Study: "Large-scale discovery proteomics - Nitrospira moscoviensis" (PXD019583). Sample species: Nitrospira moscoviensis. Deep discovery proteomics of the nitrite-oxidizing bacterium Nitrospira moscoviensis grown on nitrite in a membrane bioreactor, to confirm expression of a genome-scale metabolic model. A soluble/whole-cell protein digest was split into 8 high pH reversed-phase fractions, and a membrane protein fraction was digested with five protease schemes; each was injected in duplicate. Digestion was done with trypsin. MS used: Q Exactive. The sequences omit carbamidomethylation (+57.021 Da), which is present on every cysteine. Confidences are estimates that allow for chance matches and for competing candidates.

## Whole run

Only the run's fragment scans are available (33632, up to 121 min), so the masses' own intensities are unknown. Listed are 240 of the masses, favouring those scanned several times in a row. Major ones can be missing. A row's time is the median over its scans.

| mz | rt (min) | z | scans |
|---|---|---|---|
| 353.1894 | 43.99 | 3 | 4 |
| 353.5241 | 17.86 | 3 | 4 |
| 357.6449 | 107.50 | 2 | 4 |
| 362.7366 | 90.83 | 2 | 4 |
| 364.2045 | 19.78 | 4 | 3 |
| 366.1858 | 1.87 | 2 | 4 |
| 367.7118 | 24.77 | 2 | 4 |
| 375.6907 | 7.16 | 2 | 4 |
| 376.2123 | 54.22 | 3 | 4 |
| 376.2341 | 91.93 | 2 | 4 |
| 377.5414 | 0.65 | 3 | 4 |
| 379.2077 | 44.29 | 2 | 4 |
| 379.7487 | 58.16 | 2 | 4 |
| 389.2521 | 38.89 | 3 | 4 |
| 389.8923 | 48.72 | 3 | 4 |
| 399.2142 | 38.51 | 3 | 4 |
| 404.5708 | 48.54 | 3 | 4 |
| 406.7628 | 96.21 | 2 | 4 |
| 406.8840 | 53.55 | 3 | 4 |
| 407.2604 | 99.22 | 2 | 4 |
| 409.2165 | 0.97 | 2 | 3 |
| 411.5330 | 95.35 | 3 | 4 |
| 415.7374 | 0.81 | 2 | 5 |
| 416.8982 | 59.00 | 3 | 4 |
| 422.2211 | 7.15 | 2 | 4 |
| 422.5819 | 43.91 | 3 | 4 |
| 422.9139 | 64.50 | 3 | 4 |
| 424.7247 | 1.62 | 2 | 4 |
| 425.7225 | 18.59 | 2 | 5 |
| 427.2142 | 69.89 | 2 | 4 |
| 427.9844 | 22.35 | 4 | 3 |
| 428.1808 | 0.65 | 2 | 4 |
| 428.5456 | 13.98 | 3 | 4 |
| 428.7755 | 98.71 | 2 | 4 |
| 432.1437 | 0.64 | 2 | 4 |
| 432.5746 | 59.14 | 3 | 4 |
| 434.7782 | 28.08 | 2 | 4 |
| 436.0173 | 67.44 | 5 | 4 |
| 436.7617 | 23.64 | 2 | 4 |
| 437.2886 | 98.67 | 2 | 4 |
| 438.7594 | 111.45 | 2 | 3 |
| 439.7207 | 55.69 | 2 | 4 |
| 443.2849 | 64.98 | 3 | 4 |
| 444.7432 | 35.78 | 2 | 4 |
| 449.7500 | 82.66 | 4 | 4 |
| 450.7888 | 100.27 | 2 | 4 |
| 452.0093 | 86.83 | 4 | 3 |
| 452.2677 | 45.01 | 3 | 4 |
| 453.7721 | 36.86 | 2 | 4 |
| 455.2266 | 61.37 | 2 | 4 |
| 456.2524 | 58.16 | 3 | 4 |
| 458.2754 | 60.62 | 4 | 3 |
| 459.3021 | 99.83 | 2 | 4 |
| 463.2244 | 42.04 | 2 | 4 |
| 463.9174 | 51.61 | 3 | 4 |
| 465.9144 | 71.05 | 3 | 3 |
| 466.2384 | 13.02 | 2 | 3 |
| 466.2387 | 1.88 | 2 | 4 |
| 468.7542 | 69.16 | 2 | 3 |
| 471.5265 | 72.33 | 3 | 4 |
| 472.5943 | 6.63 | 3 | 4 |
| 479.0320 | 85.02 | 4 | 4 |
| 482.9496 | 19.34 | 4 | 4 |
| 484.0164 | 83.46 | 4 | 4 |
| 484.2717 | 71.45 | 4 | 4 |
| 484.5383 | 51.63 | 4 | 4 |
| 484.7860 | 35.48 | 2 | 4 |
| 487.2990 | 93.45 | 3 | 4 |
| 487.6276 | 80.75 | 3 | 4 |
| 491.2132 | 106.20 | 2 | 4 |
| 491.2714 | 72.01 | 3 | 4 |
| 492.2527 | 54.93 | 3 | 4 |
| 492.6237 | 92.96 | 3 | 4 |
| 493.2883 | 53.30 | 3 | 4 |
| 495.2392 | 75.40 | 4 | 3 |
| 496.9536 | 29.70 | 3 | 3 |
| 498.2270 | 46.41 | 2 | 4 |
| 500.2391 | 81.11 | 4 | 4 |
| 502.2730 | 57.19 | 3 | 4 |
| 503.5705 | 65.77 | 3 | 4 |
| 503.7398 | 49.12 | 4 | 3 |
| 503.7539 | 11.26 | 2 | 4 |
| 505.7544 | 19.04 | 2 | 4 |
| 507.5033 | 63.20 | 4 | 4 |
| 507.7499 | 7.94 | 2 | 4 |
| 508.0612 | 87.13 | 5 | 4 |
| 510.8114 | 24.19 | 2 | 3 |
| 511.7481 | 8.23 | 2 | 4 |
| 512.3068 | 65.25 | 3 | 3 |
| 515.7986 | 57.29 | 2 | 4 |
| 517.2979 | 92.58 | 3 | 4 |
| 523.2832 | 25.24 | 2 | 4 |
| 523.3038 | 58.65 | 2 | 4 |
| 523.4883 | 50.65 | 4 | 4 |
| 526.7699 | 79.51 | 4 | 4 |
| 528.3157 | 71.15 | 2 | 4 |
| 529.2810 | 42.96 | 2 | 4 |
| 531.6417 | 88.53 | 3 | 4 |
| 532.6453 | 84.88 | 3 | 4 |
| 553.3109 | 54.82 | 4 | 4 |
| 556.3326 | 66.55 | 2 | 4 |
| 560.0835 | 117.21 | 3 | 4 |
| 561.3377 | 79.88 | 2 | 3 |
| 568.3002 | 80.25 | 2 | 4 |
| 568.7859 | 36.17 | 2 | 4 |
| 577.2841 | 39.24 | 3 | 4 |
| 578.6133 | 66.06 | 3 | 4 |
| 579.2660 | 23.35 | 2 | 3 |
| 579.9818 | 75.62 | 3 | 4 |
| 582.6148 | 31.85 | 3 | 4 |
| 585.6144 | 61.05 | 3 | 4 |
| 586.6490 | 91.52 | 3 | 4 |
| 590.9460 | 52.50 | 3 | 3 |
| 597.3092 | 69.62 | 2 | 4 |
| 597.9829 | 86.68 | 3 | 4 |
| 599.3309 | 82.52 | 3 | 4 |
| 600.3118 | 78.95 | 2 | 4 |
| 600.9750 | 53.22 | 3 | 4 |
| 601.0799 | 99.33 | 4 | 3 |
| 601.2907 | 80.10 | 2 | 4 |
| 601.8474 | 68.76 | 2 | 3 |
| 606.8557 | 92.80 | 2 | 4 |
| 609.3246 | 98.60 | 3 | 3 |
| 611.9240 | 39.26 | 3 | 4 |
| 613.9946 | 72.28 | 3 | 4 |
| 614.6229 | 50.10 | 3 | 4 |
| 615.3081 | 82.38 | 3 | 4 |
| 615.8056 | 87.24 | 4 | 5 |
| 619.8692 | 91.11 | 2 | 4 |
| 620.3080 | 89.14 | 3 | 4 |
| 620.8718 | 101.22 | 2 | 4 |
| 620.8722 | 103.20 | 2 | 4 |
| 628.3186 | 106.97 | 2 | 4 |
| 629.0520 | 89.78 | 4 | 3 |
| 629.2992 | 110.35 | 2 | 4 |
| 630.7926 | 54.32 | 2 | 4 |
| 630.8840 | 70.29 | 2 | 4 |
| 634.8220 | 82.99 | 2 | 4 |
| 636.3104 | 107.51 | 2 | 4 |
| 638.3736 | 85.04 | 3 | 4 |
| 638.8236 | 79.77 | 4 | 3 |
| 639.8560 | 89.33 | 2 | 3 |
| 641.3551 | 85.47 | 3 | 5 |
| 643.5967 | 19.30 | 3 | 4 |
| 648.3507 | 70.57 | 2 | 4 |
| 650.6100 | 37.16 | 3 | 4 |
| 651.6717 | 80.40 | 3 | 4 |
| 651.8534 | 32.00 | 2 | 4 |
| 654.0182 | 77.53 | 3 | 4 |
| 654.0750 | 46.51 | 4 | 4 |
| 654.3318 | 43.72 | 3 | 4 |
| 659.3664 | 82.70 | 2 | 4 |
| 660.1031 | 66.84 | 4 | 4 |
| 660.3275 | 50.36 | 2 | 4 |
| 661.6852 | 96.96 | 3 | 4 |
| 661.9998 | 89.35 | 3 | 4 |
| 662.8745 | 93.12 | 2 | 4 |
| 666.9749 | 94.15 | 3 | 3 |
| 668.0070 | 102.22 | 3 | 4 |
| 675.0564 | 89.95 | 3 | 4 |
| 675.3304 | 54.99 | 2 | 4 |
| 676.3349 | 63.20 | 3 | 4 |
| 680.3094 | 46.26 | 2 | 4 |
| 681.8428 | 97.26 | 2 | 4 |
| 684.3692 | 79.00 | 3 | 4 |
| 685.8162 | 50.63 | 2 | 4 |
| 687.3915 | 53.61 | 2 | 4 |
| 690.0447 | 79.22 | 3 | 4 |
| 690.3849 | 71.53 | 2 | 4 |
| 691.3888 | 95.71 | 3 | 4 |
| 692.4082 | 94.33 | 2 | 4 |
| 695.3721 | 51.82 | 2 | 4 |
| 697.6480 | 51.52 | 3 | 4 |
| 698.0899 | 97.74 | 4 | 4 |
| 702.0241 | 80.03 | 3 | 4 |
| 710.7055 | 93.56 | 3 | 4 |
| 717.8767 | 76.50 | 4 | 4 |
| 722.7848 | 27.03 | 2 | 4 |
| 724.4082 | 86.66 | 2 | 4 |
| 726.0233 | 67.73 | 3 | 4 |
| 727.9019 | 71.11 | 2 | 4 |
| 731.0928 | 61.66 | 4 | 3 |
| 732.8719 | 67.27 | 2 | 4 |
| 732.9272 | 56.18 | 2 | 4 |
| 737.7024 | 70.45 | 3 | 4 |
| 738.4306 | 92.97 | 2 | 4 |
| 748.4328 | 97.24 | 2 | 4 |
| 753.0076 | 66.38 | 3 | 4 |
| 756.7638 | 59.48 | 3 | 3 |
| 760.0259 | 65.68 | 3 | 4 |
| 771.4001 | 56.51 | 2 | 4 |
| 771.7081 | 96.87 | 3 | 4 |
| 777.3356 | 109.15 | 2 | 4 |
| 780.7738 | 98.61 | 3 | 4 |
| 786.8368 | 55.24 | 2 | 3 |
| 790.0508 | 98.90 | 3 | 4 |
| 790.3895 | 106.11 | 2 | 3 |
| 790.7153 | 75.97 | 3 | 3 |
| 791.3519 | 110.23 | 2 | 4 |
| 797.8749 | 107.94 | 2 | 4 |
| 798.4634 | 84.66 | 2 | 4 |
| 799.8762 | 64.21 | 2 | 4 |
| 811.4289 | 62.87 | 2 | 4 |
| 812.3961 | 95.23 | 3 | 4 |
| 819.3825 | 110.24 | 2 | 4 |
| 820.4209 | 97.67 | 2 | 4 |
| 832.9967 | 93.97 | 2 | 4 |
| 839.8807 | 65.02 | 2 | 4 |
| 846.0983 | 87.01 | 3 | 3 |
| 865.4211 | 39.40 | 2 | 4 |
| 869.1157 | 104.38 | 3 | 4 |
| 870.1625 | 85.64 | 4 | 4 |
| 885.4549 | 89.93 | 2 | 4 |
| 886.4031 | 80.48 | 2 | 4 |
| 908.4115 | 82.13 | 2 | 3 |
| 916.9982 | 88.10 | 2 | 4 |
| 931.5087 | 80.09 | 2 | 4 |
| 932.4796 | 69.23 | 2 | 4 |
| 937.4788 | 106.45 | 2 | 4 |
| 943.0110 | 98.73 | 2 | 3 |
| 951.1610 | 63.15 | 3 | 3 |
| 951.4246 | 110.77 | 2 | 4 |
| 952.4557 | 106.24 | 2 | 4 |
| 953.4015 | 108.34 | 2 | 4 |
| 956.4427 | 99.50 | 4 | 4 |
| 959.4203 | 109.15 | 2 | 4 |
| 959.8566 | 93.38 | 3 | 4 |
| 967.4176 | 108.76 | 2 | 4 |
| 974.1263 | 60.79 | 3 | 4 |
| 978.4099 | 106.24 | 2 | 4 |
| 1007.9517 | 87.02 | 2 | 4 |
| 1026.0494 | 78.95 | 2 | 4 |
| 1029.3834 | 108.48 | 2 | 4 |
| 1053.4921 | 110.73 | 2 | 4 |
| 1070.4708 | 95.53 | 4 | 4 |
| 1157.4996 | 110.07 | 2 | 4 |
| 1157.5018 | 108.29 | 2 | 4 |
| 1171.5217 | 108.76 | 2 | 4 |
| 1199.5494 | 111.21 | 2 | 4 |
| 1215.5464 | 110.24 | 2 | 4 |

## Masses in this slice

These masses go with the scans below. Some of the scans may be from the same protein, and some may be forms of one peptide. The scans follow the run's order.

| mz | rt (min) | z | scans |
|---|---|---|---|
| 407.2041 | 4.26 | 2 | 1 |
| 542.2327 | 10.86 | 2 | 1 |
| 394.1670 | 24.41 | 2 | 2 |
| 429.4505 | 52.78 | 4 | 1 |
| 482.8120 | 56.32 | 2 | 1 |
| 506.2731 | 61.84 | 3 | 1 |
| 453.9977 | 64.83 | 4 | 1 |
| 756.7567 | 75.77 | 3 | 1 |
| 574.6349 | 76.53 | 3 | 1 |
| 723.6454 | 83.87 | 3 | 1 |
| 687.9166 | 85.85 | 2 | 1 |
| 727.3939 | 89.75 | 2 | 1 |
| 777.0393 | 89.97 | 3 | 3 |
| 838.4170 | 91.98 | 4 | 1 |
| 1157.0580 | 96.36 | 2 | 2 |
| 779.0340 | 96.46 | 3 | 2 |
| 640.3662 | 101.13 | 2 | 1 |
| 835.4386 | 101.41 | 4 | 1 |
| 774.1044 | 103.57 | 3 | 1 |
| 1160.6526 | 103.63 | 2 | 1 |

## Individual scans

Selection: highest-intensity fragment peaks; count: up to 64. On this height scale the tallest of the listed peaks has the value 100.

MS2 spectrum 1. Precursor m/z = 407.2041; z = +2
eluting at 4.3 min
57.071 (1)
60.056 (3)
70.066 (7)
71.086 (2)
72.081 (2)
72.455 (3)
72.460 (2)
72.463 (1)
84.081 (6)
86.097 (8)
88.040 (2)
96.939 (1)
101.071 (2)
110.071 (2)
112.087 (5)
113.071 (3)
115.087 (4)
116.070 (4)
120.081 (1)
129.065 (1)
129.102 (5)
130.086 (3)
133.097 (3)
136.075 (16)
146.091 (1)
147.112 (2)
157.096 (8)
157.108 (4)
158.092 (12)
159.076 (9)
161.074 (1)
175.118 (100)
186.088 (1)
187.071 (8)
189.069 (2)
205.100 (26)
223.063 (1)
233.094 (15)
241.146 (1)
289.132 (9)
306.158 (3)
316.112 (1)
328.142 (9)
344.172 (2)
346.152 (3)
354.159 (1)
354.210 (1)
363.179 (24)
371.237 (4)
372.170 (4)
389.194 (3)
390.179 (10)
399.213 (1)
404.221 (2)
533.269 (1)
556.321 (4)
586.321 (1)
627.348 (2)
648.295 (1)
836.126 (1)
Top hit: unknown

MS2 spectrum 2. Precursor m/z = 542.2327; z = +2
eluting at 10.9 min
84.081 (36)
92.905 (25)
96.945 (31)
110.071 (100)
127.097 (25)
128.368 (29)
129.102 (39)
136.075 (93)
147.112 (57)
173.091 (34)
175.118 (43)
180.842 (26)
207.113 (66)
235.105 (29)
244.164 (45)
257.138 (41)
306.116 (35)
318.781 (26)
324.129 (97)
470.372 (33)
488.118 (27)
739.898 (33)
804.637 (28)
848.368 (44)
Top hit: none found

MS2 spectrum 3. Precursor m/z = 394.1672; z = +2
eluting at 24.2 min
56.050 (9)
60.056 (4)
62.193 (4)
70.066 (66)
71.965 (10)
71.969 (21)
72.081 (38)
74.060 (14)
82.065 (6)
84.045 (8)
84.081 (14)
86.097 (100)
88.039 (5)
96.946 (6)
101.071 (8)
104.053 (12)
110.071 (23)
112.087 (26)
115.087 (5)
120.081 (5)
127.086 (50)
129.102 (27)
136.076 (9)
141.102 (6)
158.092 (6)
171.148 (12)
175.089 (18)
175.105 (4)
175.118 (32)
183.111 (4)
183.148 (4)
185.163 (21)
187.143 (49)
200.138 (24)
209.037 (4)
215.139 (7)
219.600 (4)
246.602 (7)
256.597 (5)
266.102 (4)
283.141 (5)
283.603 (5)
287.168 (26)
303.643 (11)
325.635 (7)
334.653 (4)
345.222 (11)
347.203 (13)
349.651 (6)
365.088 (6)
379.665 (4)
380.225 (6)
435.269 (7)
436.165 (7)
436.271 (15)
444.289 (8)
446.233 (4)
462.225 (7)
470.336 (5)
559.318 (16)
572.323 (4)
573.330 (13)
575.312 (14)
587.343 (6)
Top hit: no confident match

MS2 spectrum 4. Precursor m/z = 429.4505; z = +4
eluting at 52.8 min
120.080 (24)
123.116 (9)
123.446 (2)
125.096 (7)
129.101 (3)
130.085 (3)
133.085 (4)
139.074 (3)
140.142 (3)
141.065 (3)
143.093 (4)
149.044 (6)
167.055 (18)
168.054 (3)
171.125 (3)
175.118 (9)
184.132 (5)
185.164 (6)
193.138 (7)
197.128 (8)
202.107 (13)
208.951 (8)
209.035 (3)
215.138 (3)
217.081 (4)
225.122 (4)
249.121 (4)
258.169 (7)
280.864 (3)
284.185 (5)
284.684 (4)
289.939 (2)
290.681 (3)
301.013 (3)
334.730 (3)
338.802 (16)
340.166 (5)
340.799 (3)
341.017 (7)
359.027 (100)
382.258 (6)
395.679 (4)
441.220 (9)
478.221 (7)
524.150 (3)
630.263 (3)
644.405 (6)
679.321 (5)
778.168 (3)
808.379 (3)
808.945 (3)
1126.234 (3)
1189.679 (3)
Top hit: ELGMDTLFETHHER
Estimated confidence: fairly high
Source protein: Indole-3-glycerol phosphate synthase (trpC, A0A0K2GCM6)
Ion assignments: 175.118 y1, 441.220 y3, 679.321 y5, 340.166 y5²⁺, 808.379 y6, 478.221 y7²⁺, 395.679 y6-H2O²⁺, 225.122 b2-H2O, 215.138 a2, 120.080 imm. F

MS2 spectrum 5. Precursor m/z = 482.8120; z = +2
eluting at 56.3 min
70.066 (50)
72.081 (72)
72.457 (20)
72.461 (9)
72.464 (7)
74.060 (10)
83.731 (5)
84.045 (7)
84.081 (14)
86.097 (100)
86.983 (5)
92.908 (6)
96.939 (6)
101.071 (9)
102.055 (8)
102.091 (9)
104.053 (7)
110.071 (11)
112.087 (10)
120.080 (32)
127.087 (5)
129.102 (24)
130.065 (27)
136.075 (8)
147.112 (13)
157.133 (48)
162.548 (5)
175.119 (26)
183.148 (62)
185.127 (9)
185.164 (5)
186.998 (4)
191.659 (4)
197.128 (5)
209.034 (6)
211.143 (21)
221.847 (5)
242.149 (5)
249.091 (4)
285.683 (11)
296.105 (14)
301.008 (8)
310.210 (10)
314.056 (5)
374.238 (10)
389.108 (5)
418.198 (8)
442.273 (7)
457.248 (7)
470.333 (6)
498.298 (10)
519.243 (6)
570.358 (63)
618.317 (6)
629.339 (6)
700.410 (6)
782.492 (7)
Top hit: ALPIPVLNK
Estimated confidence: fairly high
Source protein: Indole-3-glycerol phosphate synthase (trpC, A0A0K2GCM6)
Ion assignments: 147.112 y1, 374.238 y3, 570.358 y5, 285.683 y5²⁺, 185.127 b2, 129.102 y1-H2O, 157.133 a2, 183.148 internal-LP-CO, 197.128 internal-PV, 211.143 internal-LP, 310.210 internal-IPV, 70.066 imm. P, 72.081 imm. V, 84.081 imm. K-NH3, 86.097 imm. L/I

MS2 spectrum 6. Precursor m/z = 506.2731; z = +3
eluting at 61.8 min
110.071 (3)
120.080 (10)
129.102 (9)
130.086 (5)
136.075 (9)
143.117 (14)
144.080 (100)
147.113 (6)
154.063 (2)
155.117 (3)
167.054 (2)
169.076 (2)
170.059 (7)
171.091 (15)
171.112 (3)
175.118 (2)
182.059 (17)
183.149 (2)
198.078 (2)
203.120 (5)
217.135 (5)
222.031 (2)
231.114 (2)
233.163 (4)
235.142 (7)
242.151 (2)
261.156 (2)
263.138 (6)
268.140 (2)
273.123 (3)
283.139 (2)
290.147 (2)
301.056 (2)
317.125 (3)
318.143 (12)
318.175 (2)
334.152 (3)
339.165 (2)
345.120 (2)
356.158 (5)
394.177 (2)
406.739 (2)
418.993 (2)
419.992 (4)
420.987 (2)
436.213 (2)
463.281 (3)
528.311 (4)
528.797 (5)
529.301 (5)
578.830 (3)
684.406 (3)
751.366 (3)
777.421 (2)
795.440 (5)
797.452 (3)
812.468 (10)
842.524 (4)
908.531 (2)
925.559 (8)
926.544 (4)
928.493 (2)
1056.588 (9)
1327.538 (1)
Top hit: MIQRLTAEIENAK
Estimated confidence: very low
Ion assignments: 147.113 y1, 529.301 b4, 1056.588 b9, 528.797 b9²⁺, 129.102 y1-H2O, 130.086 y1-NH3, 356.158 b3-NH3, 217.135 a2

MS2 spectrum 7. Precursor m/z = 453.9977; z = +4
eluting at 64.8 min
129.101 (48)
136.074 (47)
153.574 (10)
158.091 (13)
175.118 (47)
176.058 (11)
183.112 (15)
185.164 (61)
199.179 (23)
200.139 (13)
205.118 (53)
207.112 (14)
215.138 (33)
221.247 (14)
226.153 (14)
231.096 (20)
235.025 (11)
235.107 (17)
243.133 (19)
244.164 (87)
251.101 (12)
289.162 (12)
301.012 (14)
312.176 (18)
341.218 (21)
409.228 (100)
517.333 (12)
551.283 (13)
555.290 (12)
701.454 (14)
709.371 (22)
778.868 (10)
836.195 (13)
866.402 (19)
Top hit: no reliable match

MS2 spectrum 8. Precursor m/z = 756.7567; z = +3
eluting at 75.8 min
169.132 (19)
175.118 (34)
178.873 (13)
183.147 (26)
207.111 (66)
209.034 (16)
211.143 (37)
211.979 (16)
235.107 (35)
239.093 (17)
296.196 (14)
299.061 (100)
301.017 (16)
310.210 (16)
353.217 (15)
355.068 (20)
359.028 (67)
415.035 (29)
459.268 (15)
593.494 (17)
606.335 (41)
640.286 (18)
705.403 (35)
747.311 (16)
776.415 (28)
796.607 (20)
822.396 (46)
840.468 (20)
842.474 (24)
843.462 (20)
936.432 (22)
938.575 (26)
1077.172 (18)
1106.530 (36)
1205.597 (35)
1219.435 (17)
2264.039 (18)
Top hit: SFLAGLKPSVQGQLHVFQVGR
Estimated confidence: fairly high
Source protein: 6-phosphogluconolactonase (NITMOv2_0099, A0A0K2GJN2)
Ion assignments: 175.118 y1, 459.268 y4, 606.335 y5, 705.403 y6, 842.474 y7, 776.415 y14²⁺, 840.468 y15²⁺, 235.107 b2, 207.111 a2

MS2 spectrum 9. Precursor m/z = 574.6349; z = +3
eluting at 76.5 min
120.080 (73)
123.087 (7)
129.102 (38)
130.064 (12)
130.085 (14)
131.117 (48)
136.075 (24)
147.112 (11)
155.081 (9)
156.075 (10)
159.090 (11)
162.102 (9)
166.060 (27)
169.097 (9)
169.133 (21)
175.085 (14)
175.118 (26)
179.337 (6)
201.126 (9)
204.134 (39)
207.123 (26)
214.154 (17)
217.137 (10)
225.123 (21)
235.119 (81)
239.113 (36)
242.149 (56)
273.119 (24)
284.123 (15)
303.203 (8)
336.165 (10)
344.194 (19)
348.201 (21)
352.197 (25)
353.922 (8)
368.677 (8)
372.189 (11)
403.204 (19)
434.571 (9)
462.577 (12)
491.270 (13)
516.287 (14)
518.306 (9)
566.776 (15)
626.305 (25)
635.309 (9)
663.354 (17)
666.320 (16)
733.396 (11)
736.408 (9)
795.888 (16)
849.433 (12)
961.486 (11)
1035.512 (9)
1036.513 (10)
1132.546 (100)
Top hit: LQLPHPGEWFINNR selected as M+1
Estimated confidence: high
Source protein: 6-phosphogluconolactonase (NITMOv2_0099, A0A0K2GJN2)
Ion assignments: 175.118 y1, 403.204 y3, 516.287 y4, 663.354 y5, 849.433 y6, 1132.546 y9, 566.776 y9²⁺, 635.309 y10²⁺, 242.149 b2, 626.305 y10-H2O²⁺, 795.888 y13-NH3²⁺, 225.123 b2-NH3, 214.154 a2, 284.123 internal-PGE, 348.201 internal-LPH, 120.080 imm. F, 159.090 imm. W

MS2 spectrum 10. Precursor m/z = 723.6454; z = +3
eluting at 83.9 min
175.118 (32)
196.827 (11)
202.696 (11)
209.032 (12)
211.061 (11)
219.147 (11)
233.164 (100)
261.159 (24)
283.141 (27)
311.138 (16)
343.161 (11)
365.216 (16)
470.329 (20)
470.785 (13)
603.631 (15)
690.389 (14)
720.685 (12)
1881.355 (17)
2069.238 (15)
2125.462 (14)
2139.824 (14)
Top hit: no confident match

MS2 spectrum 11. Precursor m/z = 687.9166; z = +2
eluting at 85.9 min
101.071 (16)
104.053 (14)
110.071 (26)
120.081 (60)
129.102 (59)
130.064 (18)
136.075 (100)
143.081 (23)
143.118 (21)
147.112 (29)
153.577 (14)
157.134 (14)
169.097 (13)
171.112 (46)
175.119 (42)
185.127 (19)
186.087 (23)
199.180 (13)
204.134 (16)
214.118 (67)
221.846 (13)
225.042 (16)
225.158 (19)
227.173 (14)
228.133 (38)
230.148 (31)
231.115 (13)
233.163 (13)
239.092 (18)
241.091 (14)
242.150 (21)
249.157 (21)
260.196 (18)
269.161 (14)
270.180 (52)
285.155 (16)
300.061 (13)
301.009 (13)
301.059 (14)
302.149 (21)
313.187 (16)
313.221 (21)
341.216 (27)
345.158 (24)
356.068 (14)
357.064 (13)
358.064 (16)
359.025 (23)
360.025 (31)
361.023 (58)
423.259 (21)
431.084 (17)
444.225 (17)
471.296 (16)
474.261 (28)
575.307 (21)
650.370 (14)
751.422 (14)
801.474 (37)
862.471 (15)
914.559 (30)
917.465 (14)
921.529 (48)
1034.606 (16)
Top hit: LGVALGLTNLYLK
Estimated confidence: high
Source protein: Putative transcriptional regulator, AsnC family (NITMOv2_3512, A0A0K2GGE6)
Ion assignments: 147.112 y1, 260.196 y2, 423.259 y3, 751.422 y6, 921.529 y8, 1034.606 y9, 171.112 b2, 270.180 b3, 341.216 b4, 129.102 y1-H2O, 143.118 a2, 313.221 a4, 228.133 internal-GVA, 242.150 internal-ALG, 136.075 imm. Y

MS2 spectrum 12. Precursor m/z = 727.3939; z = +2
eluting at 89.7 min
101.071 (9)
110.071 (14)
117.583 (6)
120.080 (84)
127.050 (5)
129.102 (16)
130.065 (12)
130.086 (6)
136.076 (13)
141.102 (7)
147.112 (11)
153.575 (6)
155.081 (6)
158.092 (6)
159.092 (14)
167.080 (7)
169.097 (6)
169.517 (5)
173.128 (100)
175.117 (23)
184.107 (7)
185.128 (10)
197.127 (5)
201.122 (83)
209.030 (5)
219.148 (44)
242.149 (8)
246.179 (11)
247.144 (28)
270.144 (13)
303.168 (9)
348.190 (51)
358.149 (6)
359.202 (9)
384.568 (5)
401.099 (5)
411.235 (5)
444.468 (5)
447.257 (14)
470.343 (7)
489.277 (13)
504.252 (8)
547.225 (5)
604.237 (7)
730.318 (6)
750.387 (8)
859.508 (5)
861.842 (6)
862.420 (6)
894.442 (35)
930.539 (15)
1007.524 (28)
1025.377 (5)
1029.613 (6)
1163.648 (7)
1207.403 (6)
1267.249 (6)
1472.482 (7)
Top hit: TVFVIGSFNGWVK
Estimated confidence: high
Source protein: Putative Glycosyl hydrolase, family 13 (NITMOv2_1022, A0A0K2G9C5)
Ion assignments: 147.112 y1, 246.179 y2, 489.277 y4, 750.387 y6, 894.442 y8, 1007.524 y9, 201.122 b2, 348.190 b3, 447.257 b4, 129.102 y1-H2O, 130.086 y1-NH3, 173.128 a2, 219.148 internal-VF-CO, 247.144 internal-VF, 358.149 internal-NGW, 120.080 imm. F, 159.092 imm. W

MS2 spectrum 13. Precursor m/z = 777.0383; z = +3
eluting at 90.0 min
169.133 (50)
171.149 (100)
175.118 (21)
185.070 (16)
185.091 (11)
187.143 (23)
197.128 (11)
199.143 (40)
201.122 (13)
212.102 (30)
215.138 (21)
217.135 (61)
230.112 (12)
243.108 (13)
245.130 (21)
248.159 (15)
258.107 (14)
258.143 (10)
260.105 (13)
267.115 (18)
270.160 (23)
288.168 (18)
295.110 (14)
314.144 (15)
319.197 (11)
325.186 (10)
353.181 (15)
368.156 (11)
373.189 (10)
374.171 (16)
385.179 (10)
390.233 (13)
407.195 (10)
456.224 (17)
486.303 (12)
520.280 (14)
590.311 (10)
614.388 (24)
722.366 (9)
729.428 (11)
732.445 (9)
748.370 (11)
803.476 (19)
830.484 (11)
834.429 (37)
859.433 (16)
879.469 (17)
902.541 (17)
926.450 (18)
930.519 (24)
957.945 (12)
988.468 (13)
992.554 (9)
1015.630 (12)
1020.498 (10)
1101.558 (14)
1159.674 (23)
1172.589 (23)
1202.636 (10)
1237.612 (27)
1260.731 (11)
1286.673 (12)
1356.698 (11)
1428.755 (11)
Top hit: VVSEPPHWMVM(ox)WPFEAAATK
Estimated confidence: low
Other contenders: VVSEPPHWM(ox)VMWPFEAAATK (very low)
The doubt is over which residue is modified.
Source protein: Lipoprotein (NITMOv2_1899, A0A0K2GBS1)
Ion assignments under the best match: 248.159 y2, 319.197 y3, 390.233 y4, 590.311 y6, 834.429 y8, 1020.498 y9, 957.945 y16²⁺, 199.143 b2, 171.149 a2, 374.171 internal-PFE

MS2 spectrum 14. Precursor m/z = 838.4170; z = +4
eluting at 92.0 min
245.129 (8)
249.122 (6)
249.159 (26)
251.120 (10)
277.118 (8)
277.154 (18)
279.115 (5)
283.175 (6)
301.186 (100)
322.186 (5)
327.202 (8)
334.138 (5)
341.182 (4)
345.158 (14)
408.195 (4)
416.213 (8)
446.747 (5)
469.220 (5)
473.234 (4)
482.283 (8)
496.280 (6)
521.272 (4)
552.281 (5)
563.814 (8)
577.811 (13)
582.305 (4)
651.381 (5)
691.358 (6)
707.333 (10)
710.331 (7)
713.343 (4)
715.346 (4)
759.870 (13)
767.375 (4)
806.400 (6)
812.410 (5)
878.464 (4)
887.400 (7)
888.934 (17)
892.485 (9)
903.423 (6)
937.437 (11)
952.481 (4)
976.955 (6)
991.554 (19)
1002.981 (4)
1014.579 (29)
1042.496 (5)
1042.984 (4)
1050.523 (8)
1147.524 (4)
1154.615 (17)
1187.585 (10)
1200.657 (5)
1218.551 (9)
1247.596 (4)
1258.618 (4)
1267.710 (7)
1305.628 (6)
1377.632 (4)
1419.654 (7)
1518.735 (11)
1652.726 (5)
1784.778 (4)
Top hit: LPTKPNPSGVYIMFEGTPYAHLMVYQDPGK
Estimated confidence: high
Source protein: Lipoprotein (NITMOv2_1899, A0A0K2GBS1)
Ion assignments: 301.186 y3, 416.213 y4, 707.333 y6, 806.400 y7, 937.437 y8, 469.220 y8²⁺, 1050.523 y9, 1187.585 y10, 1258.618 y11, 1518.735 y13, 759.870 y13²⁺, 903.423 y16²⁺, 976.955 y17²⁺, 651.381 b6, 892.485 b9, 446.747 b9²⁺, 991.554 b10, 496.280 b10²⁺, 1154.615 b11, 577.811 b11²⁺, 1267.710 b12, 283.175 y3-H2O, 691.358 b13-NH3²⁺, 245.129 internal-IM, 249.122 internal-FE-CO, 249.159 internal-YI-CO, 251.120 internal-MF-CO, 277.118 internal-FE, 277.154 internal-YI, 279.115 internal-MF, 322.186 internal-AHL, 327.202 internal-PTK, 334.138 internal-FEG, 341.182 internal-PSGV, 408.195 internal-YIM, 582.305 internal-PYAHL, 713.343 internal-PYAHLM

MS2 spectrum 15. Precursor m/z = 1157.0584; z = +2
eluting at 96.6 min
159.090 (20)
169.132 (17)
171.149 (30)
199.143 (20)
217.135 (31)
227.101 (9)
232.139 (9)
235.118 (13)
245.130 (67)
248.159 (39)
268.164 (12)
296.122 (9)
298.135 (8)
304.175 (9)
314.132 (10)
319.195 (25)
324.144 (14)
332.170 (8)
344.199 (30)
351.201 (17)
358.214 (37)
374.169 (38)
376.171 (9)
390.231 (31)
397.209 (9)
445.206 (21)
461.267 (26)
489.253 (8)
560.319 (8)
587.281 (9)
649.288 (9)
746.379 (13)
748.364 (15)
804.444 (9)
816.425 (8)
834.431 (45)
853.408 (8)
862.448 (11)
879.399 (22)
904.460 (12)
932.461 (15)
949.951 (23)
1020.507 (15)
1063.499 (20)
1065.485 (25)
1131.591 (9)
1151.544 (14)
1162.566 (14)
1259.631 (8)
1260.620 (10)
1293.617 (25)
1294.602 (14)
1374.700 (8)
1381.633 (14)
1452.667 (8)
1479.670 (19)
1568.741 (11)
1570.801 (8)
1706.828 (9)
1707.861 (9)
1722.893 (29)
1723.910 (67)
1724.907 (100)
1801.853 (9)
Top hit: VVSEPPHWMVMWPFEAAATK
Estimated confidence: high
Source protein: Lipoprotein (NITMOv2_1899, A0A0K2GBS1)
Ion assignments: 248.159 y2, 319.195 y3, 390.231 y4, 461.267 y5, 834.431 y8, 1020.507 y9, 1151.544 y10, 1801.853 y15, 949.951 y16²⁺, 199.143 b2, 746.379 b7, 932.461 b8, 1063.499 b9, 1162.566 b10, 1293.617 b11, 1479.670 b12, 816.425 y8-H2O, 268.164 b3-H2O, 397.209 b4-H2O, 853.408 b14-H2O²⁺, 171.149 a2, 904.460 a8, 296.122 internal-SEP-H2O, 314.132 internal-SEP, 332.170 internal-PPH, 374.169 internal-PFE, 445.206 internal-PFEA, 587.281 internal-PFEAAA, 649.288 internal-PPHWM, 159.090 imm. W
Likely also present: LMIMVPGPVIEAQQATASLQGR [z=2] - 232.139 y2, 245.130 b2, 358.214 b3, 489.253 b4, 1259.631 y12, 1722.893 y17

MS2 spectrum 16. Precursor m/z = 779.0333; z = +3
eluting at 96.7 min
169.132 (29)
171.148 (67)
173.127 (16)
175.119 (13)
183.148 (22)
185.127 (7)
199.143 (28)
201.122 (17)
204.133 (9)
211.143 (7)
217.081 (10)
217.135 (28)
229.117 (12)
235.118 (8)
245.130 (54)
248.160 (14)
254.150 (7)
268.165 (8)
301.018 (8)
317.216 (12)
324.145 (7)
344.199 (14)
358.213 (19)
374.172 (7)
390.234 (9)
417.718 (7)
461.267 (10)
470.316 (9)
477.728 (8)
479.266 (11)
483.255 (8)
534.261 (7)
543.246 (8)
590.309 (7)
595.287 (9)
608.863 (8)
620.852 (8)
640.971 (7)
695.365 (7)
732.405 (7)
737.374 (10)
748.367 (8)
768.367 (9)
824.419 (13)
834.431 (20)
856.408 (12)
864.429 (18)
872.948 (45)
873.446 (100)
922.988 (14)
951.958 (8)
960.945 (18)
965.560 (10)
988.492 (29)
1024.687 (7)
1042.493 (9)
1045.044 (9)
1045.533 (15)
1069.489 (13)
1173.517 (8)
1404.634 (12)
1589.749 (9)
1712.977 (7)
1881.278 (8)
Relative to scan 15, the neutral mass is about 21.98 Da heavier. The peaks in common include scan 15's b2, y2, y4, y5 and y8. Shifted by that mass: that scan's b7 to 768.367.
Top hit: VVSEPPHWMVMWPFEAAATK and a sodium ion in place of a proton (+21.982 Da), position not fixed by the fragments
Estimated confidence: fairly high
Source protein: Lipoprotein (NITMOv2_1899, A0A0K2GBS1)
Ion assignments: 248.160 y2, 390.234 y4, 461.267 y5, 590.309 y6, 737.374 y7, 834.431 y8, 417.718 y8²⁺, 199.143 b2, 534.261 b5, 768.367 b7, 477.728 b8²⁺, 543.246 b9²⁺, 268.165 b3-H2O, 171.148 a2, 374.172 internal-PFE

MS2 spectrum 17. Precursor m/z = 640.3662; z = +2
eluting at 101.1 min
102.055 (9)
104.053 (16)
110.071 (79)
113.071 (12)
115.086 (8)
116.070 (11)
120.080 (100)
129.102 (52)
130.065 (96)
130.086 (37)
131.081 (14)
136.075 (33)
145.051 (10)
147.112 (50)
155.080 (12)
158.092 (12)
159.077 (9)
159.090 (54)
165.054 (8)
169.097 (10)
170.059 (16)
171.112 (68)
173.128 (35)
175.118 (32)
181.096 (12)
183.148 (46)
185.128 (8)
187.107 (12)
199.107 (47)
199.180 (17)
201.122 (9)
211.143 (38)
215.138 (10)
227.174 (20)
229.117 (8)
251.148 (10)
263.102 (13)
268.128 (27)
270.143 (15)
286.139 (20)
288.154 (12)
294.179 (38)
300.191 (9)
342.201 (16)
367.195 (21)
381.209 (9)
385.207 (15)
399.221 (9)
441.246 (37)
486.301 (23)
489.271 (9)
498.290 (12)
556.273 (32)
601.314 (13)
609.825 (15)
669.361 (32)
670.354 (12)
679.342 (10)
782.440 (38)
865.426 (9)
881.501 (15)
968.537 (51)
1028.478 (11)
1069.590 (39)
Top hit: LPTSVLLDFFK
Estimated confidence: high
Source protein: Putative General secretion pathway protein D (NITMOv2_3369, A0A0K2GFN2)
Ion assignments: 147.112 y1, 294.179 y2, 441.246 y3, 556.273 y4, 669.361 y5, 782.440 y6, 881.501 y7, 968.537 y8, 1069.590 y9, 211.143 b2, 399.221 b4, 498.290 b5, 129.102 y1-H2O, 130.086 y1-NH3, 381.209 b4-H2O, 183.148 a2, 268.128 internal-PTS-H2O, 270.143 internal-TSV-H2O, 286.139 internal-PTS, 288.154 internal-TSV, 300.191 internal-SVL, 342.201 internal-LLD, 385.207 internal-PTSV, 489.271 internal-LLDF, 120.080 imm. F

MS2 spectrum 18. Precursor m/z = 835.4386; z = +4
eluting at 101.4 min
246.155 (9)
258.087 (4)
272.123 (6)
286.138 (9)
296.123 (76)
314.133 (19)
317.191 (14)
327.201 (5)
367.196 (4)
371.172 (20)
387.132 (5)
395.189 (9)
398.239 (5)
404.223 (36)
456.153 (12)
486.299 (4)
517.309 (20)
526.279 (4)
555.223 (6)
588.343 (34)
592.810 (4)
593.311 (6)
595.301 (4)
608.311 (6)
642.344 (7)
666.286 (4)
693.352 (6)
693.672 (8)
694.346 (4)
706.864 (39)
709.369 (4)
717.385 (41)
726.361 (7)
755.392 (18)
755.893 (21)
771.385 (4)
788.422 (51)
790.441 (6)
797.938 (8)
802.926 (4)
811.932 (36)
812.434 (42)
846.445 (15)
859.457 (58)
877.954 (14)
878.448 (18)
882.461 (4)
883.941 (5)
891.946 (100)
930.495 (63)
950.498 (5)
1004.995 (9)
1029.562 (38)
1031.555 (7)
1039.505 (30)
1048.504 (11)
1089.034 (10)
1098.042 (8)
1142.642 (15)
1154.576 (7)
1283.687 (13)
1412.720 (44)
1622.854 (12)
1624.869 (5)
Top hit: none found

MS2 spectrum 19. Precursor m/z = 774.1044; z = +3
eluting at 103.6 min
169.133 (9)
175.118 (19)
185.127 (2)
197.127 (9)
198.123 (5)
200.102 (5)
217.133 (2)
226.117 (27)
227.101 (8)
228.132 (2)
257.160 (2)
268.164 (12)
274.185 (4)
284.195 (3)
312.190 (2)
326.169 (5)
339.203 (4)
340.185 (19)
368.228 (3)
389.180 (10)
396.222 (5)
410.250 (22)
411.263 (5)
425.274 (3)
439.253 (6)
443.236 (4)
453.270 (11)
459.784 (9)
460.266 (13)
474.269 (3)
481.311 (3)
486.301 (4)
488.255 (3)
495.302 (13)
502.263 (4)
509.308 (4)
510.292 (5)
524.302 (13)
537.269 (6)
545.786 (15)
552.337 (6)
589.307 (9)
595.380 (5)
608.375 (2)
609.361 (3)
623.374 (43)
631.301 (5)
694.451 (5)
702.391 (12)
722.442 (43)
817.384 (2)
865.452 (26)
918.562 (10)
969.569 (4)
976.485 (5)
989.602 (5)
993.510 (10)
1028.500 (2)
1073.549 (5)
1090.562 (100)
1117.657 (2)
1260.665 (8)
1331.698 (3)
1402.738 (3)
Top hit: VPEIIAVPVAAGLPQYLEWVR
Estimated confidence: high
Source protein: Divalent-cation tolerance protein CutA (Modular protein) (NITMOv2_4163, A0A0K2GHU8)
Ion assignments: 175.118 y1, 274.185 y2, 460.266 y3, 589.307 y4, 702.391 y5, 865.452 y6, 993.510 y7, 1090.562 y8, 545.786 y8²⁺, 1260.665 y10, 1331.698 y11, 1402.738 y12, 197.127 b2, 326.169 b3, 439.253 b4, 552.337 b5, 623.374 b6, 722.442 b7, 918.562 b9, 989.602 b10, 1117.657 b12, 257.160 y2-NH3, 443.236 y3-NH3, 976.485 y7-NH3, 488.255 y7-H2O²⁺, 537.269 y8-NH3²⁺, 169.133 a2, 595.380 a6, 694.451 a7, 185.127 internal-IA, 198.123 internal-PQ-CO, 200.102 internal-AAG, 226.117 internal-PQ, 227.101 internal-PE, 268.164 internal-AVP, 284.195 internal-IAV, 339.203 internal-LPQ, 340.185 internal-PEI, 389.180 internal-PQY, 396.222 internal-GLPQ, 453.270 internal-PEII, 502.263 internal-LPQY, 509.308 internal-PVAAGL, 524.302 internal-PEIIA, 817.384 internal-PQYLEW

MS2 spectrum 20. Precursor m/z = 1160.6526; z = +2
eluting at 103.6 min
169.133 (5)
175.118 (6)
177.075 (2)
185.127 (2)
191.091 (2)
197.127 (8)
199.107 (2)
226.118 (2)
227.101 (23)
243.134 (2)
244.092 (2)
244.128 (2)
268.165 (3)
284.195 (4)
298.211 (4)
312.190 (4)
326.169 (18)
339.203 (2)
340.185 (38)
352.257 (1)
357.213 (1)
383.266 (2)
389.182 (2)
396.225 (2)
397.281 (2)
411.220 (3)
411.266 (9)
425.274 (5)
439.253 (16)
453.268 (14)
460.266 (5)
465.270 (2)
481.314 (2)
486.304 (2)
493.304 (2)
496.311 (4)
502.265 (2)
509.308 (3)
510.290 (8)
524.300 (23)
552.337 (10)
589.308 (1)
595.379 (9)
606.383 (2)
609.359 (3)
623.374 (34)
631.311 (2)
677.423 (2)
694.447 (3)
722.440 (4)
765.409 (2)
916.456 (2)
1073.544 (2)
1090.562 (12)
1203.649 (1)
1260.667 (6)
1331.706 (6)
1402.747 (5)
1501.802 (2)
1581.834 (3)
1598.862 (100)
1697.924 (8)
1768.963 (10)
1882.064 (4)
Same neutral mass as scan 19, at another charge and at about the same time. Recurring here: that scan's b7, y1, y3, y4, y8, y10, y11 and y12.
Top hit: VPEIIAVPVAAGLPQYLEWVR
Estimated confidence: high
Source protein: Divalent-cation tolerance protein CutA (Modular protein) (NITMOv2_4163, A0A0K2GHU8)
Ion assignments: 175.118 y1, 460.266 y3, 589.308 y4, 1090.562 y8, 1203.649 y9, 1260.667 y10, 1331.706 y11, 1402.747 y12, 1501.802 y13, 1598.862 y14, 1697.924 y15, 1768.963 y16, 1882.064 y17, 197.127 b2, 326.169 b3, 439.253 b4, 552.337 b5, 623.374 b6, 722.440 b7, 1073.544 y8-NH3, 1581.834 y14-NH3, 169.133 a2, 595.379 a6, 694.447 a7, 185.127 internal-IA, 199.107 internal-PE-CO, 226.118 internal-PQ, 227.101 internal-PE, 243.134 internal-EI, 268.165 internal-AVP, 284.195 internal-IAV, 298.211 internal-IIA, 339.203 internal-LPQ, 340.185 internal-PEI, 389.182 internal-PQY, 396.225 internal-GLPQ, 397.281 internal-IIAV, 453.268 internal-PEII, 502.265 internal-LPQY, 509.308 internal-PVAAGL

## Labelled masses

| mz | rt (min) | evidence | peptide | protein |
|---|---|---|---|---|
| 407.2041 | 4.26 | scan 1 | unlabelled | - |
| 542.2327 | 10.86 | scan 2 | unlabelled | - |
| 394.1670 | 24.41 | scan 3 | unlabelled | - |
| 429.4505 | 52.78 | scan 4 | ELGMDTLFETHHER | trpC |
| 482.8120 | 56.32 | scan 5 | ALPIPVLNK | trpC |
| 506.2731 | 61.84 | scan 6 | MIQRLTAEIENAK (only a guess) | - |
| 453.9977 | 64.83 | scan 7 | unlabelled | - |
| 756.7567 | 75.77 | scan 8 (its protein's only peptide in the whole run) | SFLAGLKPSVQGQLHVFQVGR | 6-phosphogluconolactonase (A0A0K2GJN2) (rests on one peptide) |
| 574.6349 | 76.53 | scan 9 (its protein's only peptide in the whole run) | LQLPHPGEWFINNR selected as M+1 | 6-phosphogluconolactonase (A0A0K2GJN2) (rests on one peptide) |
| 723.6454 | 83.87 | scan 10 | unlabelled | - |
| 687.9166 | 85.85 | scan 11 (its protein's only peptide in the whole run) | LGVALGLTNLYLK | Putative transcriptional regulator, AsnC family (A0A0K2GGE6) (rests on one peptide) |
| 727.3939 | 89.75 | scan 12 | TVFVIGSFNGWVK | Putative Glycosyl hydrolase, family 13 (A0A0K2G9C5) |
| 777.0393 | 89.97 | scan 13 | VVSEPPHWMVM(ox)WPFEAAATK (site uncertain) | Lipoprotein (A0A0K2GBS1) |
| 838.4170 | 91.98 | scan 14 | LPTKPNPSGVYIMFEGTPYAHLMVYQDPGK | Lipoprotein (A0A0K2GBS1) |
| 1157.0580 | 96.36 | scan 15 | VVSEPPHWMVMWPFEAAATK | Lipoprotein (A0A0K2GBS1) |
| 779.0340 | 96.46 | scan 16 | VVSEPPHWMVMWPFEAAATK with a sodium ion in place of a proton (+21.982 Da); the site is not settled | Lipoprotein (A0A0K2GBS1) |
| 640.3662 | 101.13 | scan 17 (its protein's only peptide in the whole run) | LPTSVLLDFFK | Putative General secretion pathway protein D (A0A0K2GFN2) (rests on one peptide) |
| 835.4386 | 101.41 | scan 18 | unlabelled | - |
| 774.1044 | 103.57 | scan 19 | VPEIIAVPVAAGLPQYLEWVR | Divalent-cation tolerance protein CutA (Modular protein) (A0A0K2GHU8) |
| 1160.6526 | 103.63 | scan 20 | VPEIIAVPVAAGLPQYLEWVR | Divalent-cation tolerance protein CutA (Modular protein) (A0A0K2GHU8) |

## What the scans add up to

- Scans 4 and 5: 2 peptides of Indole-3-glycerol phosphate synthase (trpC, A0A0K2GCM6). These scans cover residues 115-123 and 164-177 of its 277 residues.
- Scans 8 and 9: 2 peptides of 6-phosphogluconolactonase (NITMOv2_0099, A0A0K2GJN2). These scans cover residues 199-219 and 345-358 of its 439 residues.
- Scans 13, 14, 15 and 16: 2 peptides of Lipoprotein (NITMOv2_1899, A0A0K2GBS1). These scans cover residues 148-197 of its 199 residues.